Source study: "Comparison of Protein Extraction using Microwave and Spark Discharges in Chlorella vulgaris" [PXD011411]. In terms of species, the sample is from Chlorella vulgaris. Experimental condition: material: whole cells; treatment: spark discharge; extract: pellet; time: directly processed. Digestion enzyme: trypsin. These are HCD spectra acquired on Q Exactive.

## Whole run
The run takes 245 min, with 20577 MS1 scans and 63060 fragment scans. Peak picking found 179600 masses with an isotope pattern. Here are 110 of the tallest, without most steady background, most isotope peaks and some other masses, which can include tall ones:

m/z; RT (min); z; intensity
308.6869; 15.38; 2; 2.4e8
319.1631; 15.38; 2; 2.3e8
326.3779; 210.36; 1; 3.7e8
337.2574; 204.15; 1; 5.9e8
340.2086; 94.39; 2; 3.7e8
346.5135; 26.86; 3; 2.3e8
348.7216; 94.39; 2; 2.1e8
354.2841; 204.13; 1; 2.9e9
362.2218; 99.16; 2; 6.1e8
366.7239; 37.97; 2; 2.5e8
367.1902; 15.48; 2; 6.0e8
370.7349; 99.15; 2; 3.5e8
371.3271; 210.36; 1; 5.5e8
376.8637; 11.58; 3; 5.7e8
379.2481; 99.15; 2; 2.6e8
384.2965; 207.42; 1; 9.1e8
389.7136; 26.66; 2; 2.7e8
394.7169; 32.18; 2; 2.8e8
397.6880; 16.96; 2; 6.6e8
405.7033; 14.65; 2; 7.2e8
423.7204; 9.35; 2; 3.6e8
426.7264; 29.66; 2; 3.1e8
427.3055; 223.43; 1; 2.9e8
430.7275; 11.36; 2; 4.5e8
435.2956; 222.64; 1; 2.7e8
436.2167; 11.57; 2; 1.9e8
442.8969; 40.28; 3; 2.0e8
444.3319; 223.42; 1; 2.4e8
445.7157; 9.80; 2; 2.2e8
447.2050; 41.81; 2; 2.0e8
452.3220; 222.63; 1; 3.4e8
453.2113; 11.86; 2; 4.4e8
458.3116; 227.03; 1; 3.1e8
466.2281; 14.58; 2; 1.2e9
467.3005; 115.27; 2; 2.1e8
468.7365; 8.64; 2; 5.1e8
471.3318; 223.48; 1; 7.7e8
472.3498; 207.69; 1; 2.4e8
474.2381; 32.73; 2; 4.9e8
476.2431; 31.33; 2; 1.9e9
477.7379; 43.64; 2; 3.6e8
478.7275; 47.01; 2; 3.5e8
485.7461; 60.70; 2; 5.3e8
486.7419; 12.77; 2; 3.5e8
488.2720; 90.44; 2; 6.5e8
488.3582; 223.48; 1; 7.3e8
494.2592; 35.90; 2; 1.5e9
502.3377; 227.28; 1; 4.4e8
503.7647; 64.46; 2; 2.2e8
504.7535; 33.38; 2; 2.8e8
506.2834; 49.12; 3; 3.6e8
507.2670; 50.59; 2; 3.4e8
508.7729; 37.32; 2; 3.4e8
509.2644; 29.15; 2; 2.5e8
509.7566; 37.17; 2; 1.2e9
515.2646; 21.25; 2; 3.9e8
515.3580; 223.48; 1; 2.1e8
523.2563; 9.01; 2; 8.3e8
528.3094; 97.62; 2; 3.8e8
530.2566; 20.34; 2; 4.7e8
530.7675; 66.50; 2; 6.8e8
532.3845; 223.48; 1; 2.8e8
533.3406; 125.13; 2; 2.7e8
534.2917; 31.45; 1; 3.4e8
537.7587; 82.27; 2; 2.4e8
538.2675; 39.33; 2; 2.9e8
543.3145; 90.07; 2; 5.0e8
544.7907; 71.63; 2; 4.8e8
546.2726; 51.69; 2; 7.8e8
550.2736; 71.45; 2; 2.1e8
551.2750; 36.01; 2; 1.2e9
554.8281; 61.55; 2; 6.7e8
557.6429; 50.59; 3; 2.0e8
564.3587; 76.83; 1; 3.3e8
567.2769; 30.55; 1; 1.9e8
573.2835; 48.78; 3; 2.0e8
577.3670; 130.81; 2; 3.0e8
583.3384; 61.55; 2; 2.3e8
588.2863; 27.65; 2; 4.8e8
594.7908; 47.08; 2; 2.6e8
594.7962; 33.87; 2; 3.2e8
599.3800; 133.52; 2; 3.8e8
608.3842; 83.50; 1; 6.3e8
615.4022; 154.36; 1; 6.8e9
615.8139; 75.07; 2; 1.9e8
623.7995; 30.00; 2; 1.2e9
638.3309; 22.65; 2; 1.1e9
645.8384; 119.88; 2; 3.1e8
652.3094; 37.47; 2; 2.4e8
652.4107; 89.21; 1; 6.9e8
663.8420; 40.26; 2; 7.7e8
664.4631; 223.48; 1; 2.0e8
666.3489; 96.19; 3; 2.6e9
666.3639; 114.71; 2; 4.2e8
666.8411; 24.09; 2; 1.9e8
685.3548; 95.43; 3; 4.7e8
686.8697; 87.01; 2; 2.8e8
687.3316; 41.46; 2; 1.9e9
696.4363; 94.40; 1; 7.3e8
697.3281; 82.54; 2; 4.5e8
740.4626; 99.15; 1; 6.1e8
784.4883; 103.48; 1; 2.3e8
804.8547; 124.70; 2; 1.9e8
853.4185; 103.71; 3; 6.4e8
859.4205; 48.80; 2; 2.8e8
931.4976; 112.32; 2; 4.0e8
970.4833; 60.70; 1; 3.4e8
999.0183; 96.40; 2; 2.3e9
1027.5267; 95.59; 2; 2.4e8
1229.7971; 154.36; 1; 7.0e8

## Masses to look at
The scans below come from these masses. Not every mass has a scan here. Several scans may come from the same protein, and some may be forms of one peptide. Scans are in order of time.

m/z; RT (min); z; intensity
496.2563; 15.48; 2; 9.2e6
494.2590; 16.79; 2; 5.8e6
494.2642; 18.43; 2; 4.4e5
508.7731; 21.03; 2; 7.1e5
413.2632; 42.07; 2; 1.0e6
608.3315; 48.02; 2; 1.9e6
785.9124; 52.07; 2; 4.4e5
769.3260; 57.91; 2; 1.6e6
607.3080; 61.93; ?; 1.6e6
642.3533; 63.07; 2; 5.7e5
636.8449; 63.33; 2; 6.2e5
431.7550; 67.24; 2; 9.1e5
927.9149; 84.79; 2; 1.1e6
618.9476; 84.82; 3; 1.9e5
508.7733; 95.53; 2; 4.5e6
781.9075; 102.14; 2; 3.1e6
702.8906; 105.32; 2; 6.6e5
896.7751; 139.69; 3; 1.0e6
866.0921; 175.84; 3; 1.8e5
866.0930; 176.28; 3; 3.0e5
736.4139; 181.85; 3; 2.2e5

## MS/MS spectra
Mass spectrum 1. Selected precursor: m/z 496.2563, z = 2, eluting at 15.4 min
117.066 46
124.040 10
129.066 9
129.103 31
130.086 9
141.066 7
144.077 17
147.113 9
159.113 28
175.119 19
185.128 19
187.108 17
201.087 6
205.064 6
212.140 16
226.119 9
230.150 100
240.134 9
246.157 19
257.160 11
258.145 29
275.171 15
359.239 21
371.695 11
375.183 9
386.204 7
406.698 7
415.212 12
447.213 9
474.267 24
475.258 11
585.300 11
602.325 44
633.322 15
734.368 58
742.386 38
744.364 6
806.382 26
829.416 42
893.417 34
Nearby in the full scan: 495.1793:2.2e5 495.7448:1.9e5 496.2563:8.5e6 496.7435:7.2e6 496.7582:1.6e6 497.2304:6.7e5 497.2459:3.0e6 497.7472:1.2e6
Top candidate: GTVTVC[Carbamidomethyl]QAR
Confidence: possible
Alternative assignments: none
From: Uncharacterized protein (D9Q98_005369, A0A9D4TLS5), if the peptide is right
Annotation: b2-H2O 141.066, y1 175.119, a3 230.150, b3-H2O 240.134, y2 246.157, b3 258.145, y5 633.322, y6 734.368
Further peaks fit a co-eluting peptide: VSGM[Oxidation]QDIAR (2+), giving b2 187.108, y3 359.239, y4 474.267, y5 602.325, y7 806.382, y8 893.417

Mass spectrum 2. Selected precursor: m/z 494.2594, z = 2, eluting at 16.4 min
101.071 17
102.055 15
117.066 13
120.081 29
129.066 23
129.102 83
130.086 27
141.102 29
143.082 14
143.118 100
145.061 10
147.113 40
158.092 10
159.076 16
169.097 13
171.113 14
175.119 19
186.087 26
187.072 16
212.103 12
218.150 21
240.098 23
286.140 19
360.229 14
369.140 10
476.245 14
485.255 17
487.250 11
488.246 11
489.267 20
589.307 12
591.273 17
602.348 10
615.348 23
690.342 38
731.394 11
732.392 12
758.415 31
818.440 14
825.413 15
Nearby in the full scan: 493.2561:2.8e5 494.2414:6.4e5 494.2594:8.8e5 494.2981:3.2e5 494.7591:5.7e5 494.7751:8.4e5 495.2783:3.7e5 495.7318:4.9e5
Top candidate: QQELEAAAK
Confidence: confident
Alternative assignments: none
From: Thiamine thiazole synthase, chloroplastic (THI1, A9XHY7)
Annotation: a1 101.071, E immonium 102.055, y1-H2O 129.102, y1-NH3 130.086, y1 147.113, y2 218.150, b2-NH3 240.098, b3-NH3 369.140, precursor-H2O 2+ 485.255, y5 489.267, y6 602.348, y7 731.394

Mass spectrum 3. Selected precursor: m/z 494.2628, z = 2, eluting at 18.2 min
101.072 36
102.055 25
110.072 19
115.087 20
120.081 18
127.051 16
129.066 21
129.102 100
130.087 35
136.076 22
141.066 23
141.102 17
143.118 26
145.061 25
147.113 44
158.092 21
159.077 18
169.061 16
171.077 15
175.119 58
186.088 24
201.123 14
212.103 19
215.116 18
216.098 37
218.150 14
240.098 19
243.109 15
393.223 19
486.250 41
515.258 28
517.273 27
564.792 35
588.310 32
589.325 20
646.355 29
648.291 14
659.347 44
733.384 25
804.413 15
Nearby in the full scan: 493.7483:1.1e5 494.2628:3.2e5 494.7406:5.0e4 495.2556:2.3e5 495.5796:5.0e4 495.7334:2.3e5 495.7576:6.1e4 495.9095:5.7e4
Top candidate: SGALAAGPSTR
Confidence: probable
Alternative assignments: none
From: Carrier domain-containing protein (D9Q98_010372, A0A9D4TS28)
Annotation: b2-H2O 127.051, b2 145.061, y1-NH3 158.092, y1 175.119, b3 216.098, y5 517.273, y6 588.310, y7 659.347

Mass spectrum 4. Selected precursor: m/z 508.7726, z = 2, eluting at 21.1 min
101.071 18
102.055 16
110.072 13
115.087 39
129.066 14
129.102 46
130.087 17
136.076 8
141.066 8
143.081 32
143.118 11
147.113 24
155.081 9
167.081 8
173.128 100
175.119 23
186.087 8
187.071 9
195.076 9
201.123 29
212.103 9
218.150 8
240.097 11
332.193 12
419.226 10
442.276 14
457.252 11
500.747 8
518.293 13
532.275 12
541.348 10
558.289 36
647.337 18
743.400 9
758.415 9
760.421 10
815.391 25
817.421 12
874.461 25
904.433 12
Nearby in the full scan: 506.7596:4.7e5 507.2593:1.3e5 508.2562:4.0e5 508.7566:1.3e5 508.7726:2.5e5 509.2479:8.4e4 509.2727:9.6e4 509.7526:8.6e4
Top candidate: AAGGLEVNSAK
Confidence: confident
Alternative assignments: none
From: Homoserine kinase (D9Q98_008805, A0A9D4YUK8)
Annotation: E immonium 102.055, a2 115.087, y1-H2O 129.102, y1-NH3 130.087, b2 143.081, y1 147.113, int AGG 186.087, y2-NH3 201.123, y2 218.150, y4 419.226, y5 518.293, y6 647.337, y7-NH3 743.400, y7 760.421, y9 874.461

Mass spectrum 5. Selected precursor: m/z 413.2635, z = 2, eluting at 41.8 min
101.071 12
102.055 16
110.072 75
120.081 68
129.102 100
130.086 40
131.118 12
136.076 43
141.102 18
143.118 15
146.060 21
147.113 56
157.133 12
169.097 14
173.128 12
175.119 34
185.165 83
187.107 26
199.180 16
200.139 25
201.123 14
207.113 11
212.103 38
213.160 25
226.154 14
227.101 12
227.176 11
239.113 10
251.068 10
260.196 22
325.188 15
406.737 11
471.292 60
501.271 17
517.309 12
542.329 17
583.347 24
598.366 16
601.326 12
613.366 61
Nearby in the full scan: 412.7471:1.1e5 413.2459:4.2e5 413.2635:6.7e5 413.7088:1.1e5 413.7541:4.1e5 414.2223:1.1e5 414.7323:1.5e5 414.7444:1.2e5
Top candidate: VLAAPNIK
Confidence: confident
Alternative assignments: none
From: Thiamine thiazole synthase, chloroplastic (THI1, A9XHY7)
Annotation: y1-H2O 129.102, y1-NH3 130.086, y1 147.113, a2 185.165, b2 213.160, y2 260.196, int PNI 325.188, y4 471.292, y5 542.329, y6 613.366

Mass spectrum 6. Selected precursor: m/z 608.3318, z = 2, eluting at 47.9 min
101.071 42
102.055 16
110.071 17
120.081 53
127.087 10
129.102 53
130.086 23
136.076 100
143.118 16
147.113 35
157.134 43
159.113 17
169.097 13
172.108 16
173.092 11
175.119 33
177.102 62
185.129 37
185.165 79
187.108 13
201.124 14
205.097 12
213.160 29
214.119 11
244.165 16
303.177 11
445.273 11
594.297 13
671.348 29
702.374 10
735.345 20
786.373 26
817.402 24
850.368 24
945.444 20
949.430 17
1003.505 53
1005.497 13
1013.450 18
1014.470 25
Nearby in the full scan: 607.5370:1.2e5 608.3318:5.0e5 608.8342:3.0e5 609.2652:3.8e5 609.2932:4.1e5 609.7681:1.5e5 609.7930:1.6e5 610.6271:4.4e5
Top candidate: IVSVDEQGAGIK
Confidence: probable
Alternative assignments: none
From: Pyruvate kinase (D9Q98_002889, A0A9D4TUL5)
Annotation: Q immonium 101.071, E immonium 102.055, y1-H2O 129.102, y1-NH3 130.086, y1 147.113, a2 185.165, b2 213.160, y5 445.273, y7 702.374, y8 817.402, y10 1003.505

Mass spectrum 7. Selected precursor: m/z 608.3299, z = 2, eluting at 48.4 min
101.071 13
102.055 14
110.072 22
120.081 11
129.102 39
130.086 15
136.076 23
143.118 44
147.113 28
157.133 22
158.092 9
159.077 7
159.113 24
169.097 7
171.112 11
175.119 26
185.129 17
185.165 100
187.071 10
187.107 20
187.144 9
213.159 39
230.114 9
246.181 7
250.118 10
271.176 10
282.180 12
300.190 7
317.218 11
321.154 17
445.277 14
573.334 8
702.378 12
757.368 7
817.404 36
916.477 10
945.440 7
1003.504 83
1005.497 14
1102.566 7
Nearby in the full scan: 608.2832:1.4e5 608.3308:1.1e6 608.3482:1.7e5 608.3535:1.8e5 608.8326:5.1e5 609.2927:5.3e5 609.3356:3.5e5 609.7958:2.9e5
The same precursor as scan 6. Recurring here: scan 6's b2, y1, y5, y7, y8 and y10.
Top candidate: IVSVDEQGAGIK
Confidence: confident
Alternative assignments: none
From: Pyruvate kinase (D9Q98_002889, A0A9D4TUL5)
Annotation: Q immonium 101.071, E immonium 102.055, y1-H2O 129.102, y1-NH3 130.086, int GI-CO 143.118, y1 147.113, int VS-CO 159.113, int VS-H2O 169.097, int GI 171.112, a2 185.165, int VS 187.107, b2 213.159, b3-H2O 282.180, b3 300.190, y3 317.218, y5 445.277, y6 573.334, y7 702.378, y8 817.404, y9 916.477, y10 1003.504, y11 1102.566

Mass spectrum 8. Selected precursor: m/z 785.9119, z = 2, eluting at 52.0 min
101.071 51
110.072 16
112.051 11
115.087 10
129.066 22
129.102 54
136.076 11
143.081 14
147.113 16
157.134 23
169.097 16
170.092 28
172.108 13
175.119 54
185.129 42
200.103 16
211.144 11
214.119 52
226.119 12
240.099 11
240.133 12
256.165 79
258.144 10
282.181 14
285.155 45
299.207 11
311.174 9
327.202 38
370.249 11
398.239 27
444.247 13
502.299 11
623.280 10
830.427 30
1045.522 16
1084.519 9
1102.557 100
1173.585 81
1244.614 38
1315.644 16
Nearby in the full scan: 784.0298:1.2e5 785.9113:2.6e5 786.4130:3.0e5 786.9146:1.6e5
Top candidate: LAAAAAGSQAQEVVER
Confidence: confident
Alternative assignments: none
From: Protein kinase domain-containing protein (D9Q98_008539, A0A9D4TI97)
Annotation: Q immonium 101.071, int AA-CO 115.087, int AG 129.066, int AA 143.081, a2 157.134, int QA-CO 172.108, y1 175.119, b2 185.129, int QA 200.103, int AAA 214.119, b3 256.165, int AAAA 285.155, a4 299.207, b4 327.202, b5 398.239, y4 502.299, y7 830.427, y9 1045.522, y10 1102.557, y11 1173.585, y12 1244.614, y13 1315.644

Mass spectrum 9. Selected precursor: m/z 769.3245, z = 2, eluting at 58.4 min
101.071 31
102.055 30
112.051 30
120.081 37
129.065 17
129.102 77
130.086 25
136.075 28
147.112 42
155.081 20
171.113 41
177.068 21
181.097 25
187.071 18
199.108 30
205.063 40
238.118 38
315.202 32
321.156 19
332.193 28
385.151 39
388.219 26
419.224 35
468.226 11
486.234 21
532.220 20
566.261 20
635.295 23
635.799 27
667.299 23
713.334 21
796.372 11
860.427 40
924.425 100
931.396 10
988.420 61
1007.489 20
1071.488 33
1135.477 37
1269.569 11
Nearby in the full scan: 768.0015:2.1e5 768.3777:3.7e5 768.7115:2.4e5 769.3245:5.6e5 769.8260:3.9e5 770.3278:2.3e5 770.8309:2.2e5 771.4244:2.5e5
Top candidate: M[Oxidation]GPTFGAM[Dioxidation]FMSGQK
Confidence: possible
Alternative assignments: M[Oxidation]GPTFGAMFM[Dioxidation]SGQK - unlikely
From: Thiamine thiazole synthase, chloroplastic (THI1, A9XHY7)
Annotation under the best match: Q immonium 101.071, F immonium 120.081, y1-H2O 129.102, y1-NH3 130.086, y1 147.112, a2 177.068, b2 205.063, b3-CH4SO 238.118, y3 332.193, b4-H2O 385.151, y4 419.224, b5-CH4SO 486.234, b5-H2O 532.220, y12 2+ 667.299, y8 931.396, y9 988.420, y10 1135.477

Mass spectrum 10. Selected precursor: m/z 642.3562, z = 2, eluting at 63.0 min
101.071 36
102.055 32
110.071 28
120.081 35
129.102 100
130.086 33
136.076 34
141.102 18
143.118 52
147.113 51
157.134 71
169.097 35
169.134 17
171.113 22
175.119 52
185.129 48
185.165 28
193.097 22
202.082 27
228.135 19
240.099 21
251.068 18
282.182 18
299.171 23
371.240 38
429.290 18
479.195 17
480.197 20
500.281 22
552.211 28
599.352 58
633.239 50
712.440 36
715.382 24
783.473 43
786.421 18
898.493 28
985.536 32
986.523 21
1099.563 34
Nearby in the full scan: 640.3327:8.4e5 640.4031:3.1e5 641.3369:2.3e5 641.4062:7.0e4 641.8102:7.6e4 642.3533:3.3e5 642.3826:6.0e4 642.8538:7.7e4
Top candidate: ALNSDAIVEPVR
Confidence: probable
Alternative assignments: none
From: Homoserine kinase (D9Q98_008805, A0A9D4YUK8)
Annotation: E immonium 102.055, a2 157.134, y1 175.119, b2 185.129, b3 299.171, y3 371.240, y4 500.281, y5 599.352, y6 712.440, y7 783.473, y8 898.493, y9 985.536, y10 1099.563

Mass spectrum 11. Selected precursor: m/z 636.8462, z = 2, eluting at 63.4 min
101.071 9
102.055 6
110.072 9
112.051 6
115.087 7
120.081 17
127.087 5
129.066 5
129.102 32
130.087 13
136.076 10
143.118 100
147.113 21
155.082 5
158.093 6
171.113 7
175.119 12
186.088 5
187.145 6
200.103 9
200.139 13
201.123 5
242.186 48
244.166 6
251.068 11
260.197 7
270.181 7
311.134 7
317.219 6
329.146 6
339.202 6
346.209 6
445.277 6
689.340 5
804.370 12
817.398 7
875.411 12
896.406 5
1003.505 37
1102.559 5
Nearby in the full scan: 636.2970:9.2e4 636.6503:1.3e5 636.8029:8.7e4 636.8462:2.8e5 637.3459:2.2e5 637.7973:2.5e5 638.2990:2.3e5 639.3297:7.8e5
Relative to scan 6, this peptide measures about 57.03 Da heavier. Recurring here: scan 6's y1, y5, y8 and y10. Moved by the same mass: scan 6's b2 to 270.181.
Top candidate: [Carbamidomethyl]-IVSVDEQGAGIK
Confidence: probable
Alternative assignments: none
From: Pyruvate kinase (D9Q98_002889, A0A9D4TUL5)
Annotation: Q immonium 101.071, E immonium 102.055, int GA 129.066, y1-H2O 129.102, y1-NH3 130.087, a1 143.118, y1 147.113, int QG-CO 158.093, b1 171.113, int QG 186.088, a2 242.186, y2 260.197, b2 270.181, y3 317.219, b3-H2O 339.202, y5 445.277, y8 817.398, y10 1003.505

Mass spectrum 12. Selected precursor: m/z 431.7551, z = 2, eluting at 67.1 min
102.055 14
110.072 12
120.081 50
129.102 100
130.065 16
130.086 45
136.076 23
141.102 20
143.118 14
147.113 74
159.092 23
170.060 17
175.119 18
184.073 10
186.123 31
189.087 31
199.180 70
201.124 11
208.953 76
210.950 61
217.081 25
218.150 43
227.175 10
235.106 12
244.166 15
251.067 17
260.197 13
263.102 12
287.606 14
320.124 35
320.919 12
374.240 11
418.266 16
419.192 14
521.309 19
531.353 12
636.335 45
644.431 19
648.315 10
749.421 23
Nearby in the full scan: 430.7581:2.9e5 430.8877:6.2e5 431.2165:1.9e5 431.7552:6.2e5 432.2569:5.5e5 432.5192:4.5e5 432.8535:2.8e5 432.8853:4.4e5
Top candidate: IIDFGVAK
Confidence: probable
Alternative assignments: none
From: Protein kinase domain-containing protein (D9Q98_008539, A0A9D4TI97)
Annotation: F immonium 120.081, y1-H2O 129.102, y1-NH3 130.086, y1 147.113, a2 199.180, y2-NH3 201.124, y2 218.150, b2 227.175, int DFG 320.124, y4 374.240, int DFGV 419.192, y5 521.309, y6 636.335, y7 749.421

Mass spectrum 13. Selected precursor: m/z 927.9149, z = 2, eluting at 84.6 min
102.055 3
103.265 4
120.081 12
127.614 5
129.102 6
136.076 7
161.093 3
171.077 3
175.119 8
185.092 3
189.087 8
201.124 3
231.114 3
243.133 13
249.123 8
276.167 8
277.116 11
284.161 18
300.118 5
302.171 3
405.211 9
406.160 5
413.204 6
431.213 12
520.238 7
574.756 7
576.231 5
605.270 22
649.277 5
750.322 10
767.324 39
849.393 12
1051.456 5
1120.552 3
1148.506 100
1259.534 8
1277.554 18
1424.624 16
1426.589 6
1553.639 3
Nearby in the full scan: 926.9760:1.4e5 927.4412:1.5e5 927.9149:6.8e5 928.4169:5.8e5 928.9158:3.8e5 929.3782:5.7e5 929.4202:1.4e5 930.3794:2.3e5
Top candidate: TSIEFEPSDVTEDETR
Confidence: confident
Alternative assignments: none
From: Protein kinase domain-containing protein (D9Q98_008539, A0A9D4TI97)
Annotation: E immonium 102.055, F immonium 120.081, a2 161.093, b2-H2O 171.077, y1 175.119, int PS 185.092, b2 189.087, int SI 201.124, int IE 243.133, int EF-CO 249.123, y2 276.167, int EF 277.116, b3-H2O 284.161, int PSD 300.118, b3 302.171, y3 405.211, int EFE 406.160, b4-H2O 413.204, b4 431.213, y4 520.238, y10 2+ 574.756, y5 649.277, y6 750.322, y7 849.393, y9 1051.456, y10 1148.506, y11-H2O 1259.534, y11 1277.554, y12 1424.624, y13 1553.639

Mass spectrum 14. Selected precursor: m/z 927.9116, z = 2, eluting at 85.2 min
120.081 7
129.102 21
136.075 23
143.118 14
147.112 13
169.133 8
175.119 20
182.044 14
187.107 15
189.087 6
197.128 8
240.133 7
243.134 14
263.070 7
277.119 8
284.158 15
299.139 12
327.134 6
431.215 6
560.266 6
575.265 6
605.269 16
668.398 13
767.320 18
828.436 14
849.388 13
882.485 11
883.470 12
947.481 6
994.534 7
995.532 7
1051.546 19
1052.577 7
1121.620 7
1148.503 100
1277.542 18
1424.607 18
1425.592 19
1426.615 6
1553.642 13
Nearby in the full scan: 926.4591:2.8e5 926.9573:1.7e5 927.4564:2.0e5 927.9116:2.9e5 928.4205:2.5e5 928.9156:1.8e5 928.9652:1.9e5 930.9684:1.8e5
Same precursor as scan 13. Shared peaks include scan 13's b2, b4, y1, y7, y10, y11, y12 and y13.
Top candidate: TSIEFEPSDVTEDETR
Confidence: probable
Alternative assignments: none
From: Protein kinase domain-containing protein (D9Q98_008539, A0A9D4TI97)
Annotation: F immonium 120.081, y1 175.119, b2 189.087, b3-H2O 284.158, b4 431.215, b5-H2O 560.266, y7 849.388, y10 1148.503, y11 1277.542, y12 1424.607, y13 1553.642

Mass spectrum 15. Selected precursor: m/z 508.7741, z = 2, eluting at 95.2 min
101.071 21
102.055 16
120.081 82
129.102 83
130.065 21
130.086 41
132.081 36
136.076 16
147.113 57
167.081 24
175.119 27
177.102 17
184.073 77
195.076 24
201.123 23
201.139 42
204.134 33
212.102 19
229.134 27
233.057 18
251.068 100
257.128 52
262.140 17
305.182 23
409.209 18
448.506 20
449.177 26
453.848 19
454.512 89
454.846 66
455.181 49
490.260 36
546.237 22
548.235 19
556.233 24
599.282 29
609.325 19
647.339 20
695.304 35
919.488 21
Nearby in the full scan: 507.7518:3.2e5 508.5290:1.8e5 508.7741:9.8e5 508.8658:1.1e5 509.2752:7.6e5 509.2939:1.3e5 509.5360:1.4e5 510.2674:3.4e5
Top candidate: AAGGLEVNSAK
Confidence: probable
Alternative assignments: none
From: Homoserine kinase (D9Q98_008805, A0A9D4YUK8)
Annotation: E immonium 102.055, y1-H2O 129.102, y1-NH3 130.086, y1 147.113, y2-NH3 201.123, b4 257.128, y3 305.182, y6 647.339

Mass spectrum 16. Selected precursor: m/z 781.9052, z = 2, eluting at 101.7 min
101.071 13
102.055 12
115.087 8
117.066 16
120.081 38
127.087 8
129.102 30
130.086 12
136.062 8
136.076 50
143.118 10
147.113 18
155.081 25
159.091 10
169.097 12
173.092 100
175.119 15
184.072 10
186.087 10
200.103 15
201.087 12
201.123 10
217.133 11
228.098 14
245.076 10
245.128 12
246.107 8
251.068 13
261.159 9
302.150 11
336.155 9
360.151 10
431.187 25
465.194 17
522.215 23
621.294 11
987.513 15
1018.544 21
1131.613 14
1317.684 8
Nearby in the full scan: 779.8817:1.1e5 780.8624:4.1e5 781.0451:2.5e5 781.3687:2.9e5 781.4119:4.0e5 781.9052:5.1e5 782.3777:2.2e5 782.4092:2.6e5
Top candidate: YGLELGNQILAEDK
Confidence: possible
Alternative assignments: none
From: Adenosine kinase (D9Q98_002343, A0A9D4Z0L3), if the peptide is right
Annotation: Q immonium 101.071, E immonium 102.055, y1-H2O 129.102, y1-NH3 130.086, Y immonium 136.076, y1 147.113, y9 987.513

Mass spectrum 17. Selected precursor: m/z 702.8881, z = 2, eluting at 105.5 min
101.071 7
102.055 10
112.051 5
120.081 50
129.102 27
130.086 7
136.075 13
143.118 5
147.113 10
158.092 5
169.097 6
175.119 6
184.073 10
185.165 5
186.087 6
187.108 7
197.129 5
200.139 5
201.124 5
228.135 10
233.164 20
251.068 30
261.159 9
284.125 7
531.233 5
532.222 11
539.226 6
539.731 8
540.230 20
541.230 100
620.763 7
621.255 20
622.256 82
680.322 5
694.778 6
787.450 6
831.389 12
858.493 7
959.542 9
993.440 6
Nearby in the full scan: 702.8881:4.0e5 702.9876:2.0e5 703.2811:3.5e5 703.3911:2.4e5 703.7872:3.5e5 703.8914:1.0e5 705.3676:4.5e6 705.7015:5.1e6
Top candidate: LFNATAAEDLIVK
Confidence: probable
Alternative assignments: none
From: Thiamine thiazole synthase, chloroplastic (THI1, A9XHY7)
Annotation: E immonium 102.055, F immonium 120.081, y1-H2O 129.102, y1-NH3 130.086, y1 147.113, a2 233.164, b2 261.159, y7 787.450, y8 858.493, y9 959.542

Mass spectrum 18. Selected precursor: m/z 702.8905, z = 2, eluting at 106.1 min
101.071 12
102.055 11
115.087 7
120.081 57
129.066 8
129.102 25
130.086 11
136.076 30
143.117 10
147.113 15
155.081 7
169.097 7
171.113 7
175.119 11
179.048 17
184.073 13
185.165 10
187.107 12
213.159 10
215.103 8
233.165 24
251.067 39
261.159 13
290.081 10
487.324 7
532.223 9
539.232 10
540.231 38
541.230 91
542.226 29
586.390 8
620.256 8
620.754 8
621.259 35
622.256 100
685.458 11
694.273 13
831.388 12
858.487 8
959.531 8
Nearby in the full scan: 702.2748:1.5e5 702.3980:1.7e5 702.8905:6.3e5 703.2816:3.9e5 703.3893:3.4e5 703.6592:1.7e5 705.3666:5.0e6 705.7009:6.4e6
Same precursor as scan 17. The peaks in common include scan 17's b2, y1, y8 and y9.
Top candidate: LFNATAAEDLIVK
Confidence: probable
Alternative assignments: none
From: Thiamine thiazole synthase, chloroplastic (THI1, A9XHY7)
Annotation: E immonium 102.055, F immonium 120.081, y1-H2O 129.102, y1-NH3 130.086, y1 147.113, a2 233.165, b2 261.159, y8 858.487, y9 959.531

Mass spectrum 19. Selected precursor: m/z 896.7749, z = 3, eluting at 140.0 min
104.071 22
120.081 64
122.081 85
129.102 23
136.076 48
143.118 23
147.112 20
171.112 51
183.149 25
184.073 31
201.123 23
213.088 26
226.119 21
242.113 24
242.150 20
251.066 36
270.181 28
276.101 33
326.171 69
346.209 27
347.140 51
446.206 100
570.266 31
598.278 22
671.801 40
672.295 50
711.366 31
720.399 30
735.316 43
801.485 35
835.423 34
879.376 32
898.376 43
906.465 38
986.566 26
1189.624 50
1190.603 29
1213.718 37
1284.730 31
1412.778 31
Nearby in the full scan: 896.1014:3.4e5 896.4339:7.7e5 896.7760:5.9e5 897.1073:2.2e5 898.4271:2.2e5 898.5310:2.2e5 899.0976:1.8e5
Top candidate: M[Oxidation]QAVPEESAASATAAAAGLASNDPLDIV isolated at M+2
Confidence: possible
Alternative assignments: none
From: Carrier domain-containing protein (D9Q98_010372, A0A9D4TS28), if the peptide is right
Annotation: b2 276.101, b3 347.140, b4 446.206, b6 672.295

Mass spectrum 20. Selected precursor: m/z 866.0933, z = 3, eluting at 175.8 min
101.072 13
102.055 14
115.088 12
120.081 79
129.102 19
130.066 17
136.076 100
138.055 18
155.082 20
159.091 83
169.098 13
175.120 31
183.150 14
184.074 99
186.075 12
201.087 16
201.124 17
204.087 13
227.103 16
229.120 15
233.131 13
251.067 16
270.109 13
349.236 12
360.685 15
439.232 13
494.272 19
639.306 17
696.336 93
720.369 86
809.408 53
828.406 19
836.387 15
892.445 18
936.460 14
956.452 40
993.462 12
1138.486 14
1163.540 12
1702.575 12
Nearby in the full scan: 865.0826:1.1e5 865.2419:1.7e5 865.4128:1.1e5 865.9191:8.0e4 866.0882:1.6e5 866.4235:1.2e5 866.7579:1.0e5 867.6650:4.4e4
Top candidate: AEATDIANAVLDGVDAIM[Oxidation]LGAETYR isolated at M+1
Confidence: probable
Alternative assignments: none
From: Pyruvate kinase (D9Q98_002889, A0A9D4TUL5)
Annotation: E immonium 102.055, Y immonium 136.076, y1 175.120, b2 201.087, y3 439.232, y5 639.306, y6 696.336, y7 809.408, b10 956.452

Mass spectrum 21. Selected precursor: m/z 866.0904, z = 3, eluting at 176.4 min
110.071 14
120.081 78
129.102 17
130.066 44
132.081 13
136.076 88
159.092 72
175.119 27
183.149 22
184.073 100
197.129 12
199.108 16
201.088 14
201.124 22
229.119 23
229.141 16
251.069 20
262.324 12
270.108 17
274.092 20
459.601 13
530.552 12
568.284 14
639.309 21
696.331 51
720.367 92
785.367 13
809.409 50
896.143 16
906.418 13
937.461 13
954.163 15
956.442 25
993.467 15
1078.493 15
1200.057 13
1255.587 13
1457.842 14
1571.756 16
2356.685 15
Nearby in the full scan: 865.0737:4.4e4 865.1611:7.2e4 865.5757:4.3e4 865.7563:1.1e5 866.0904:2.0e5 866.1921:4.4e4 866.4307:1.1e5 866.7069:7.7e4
Top candidate: AEATDIANAVLDGVDAIM[Oxidation]LGAETYR isolated at M+1
Confidence: likely
Alternative assignments: AEATDIAN[Deamidated]AVLDGVDAIM[Oxidation]LGAETYR - unlikely
From: Pyruvate kinase (D9Q98_002889, A0A9D4TUL5)
Annotation under the best match: Y immonium 136.076, y1 175.119, b2 201.088, y4 568.284, y5 639.309, y6 696.331, y7 809.409, y8 956.442, y11 1255.587

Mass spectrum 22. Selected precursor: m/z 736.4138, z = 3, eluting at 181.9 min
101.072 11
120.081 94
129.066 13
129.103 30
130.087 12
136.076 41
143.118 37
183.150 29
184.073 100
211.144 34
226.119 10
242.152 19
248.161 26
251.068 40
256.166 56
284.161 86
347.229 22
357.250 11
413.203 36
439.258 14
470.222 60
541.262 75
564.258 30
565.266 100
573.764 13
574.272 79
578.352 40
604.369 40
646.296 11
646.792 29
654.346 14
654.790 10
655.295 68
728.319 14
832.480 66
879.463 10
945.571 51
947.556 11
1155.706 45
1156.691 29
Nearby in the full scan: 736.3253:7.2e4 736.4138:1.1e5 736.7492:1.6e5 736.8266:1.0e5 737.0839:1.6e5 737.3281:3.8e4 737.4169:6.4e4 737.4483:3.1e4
Top candidate: [Acetyl]-AGLEGALVGAGNPLLDISAVVTK
Confidence: confident
Alternative assignments: none
From: Adenosine kinase (D9Q98_002343, A0A9D4Z0L3)
Annotation: int GA-CO 101.072, int GA 129.066, y1-H2O 129.103, y1-NH3 130.087, int PL-CO 183.150, int PL 211.144, int GAL 242.152, y2 248.161, a3 256.166, b3 284.161, y3 347.229, b4 413.203, int PLLD 439.258, b5 470.222, b6 541.262, y11 2+ 578.352, y6 604.369, b7 654.346, y8 832.480, y9 945.571, y11 1155.706

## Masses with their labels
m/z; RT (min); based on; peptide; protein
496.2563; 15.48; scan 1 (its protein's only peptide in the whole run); GTVTVC[Carbamidomethyl]QAR (only a guess); Uncharacterized protein (A0A9D4TLS5), if the peptide is right (rests on one peptide)
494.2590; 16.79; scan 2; QQELEAAAK; THI1
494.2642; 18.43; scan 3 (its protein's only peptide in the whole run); SGALAAGPSTR; Carrier domain-containing protein (A0A9D4TS28) (rests on one peptide)
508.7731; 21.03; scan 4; AAGGLEVNSAK; Homoserine kinase (A0A9D4YUK8)
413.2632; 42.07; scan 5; VLAAPNIK; THI1
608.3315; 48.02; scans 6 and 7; IVSVDEQGAGIK; Pyruvate kinase (A0A9D4TUL5)
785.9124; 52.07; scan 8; LAAAAAGSQAQEVVER; Protein kinase domain-containing protein (A0A9D4TI97)
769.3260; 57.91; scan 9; M[Oxidation]GPTFGAM[Dioxidation]FMSGQK (site uncertain); THI1
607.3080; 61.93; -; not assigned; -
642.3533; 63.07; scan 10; ALNSDAIVEPVR; Homoserine kinase (A0A9D4YUK8)
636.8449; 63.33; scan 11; [Carbamidomethyl]-IVSVDEQGAGIK; Pyruvate kinase (A0A9D4TUL5)
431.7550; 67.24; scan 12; IIDFGVAK; Protein kinase domain-containing protein (A0A9D4TI97)
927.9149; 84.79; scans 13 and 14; TSIEFEPSDVTEDETR; Protein kinase domain-containing protein (A0A9D4TI97)
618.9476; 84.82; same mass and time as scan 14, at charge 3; TSIEFEPSDVTEDETR; Protein kinase domain-containing protein (A0A9D4TI97)
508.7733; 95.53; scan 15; AAGGLEVNSAK; Homoserine kinase (A0A9D4YUK8)
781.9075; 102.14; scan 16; YGLELGNQILAEDK (uncertain); Adenosine kinase (A0A9D4Z0L3), if the peptide is right
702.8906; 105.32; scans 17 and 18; LFNATAAEDLIVK; THI1
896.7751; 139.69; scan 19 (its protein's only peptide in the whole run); M[Oxidation]QAVPEESAASATAAAAGLASNDPLDIV isolated at M+2 (only a guess); Carrier domain-containing protein (A0A9D4TS28), if the peptide is right (rests on one peptide)
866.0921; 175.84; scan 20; AEATDIANAVLDGVDAIM[Oxidation]LGAETYR isolated at M+1; Pyruvate kinase (A0A9D4TUL5)
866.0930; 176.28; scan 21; AEATDIANAVLDGVDAIM[Oxidation]LGAETYR isolated at M+1 (uncertain); Pyruvate kinase (A0A9D4TUL5)
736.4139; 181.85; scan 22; [Acetyl]-AGLEGALVGAGNPLLDISAVVTK; Adenosine kinase (A0A9D4Z0L3)

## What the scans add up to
- Scans 2, 5, 9, 17 and 18: 4 peptides of Thiamine thiazole synthase, chloroplastic (THI1, A9XHY7). These scans cover residues 168-188, 295-308 and 320-328 of its 340 residues.
- Scans 4, 10 and 15: 2 peptides of Homoserine kinase (D9Q98_008805, A0A9D4YUK8). These scans cover residues 267-278 and 332-342 of its 354 residues.
- Scans 6, 7, 11, 20 and 21: 2 peptides of Pyruvate kinase (D9Q98_002889, A0A9D4TUL5). These scans cover residues 349-373 and 590-601 of its 680 residues.
- Scans 8, 12, 13 and 14: 3 peptides of Protein kinase domain-containing protein (D9Q98_008539, A0A9D4TI97). These scans cover residues 257-264, 269-284 and 301-316 of its 565 residues.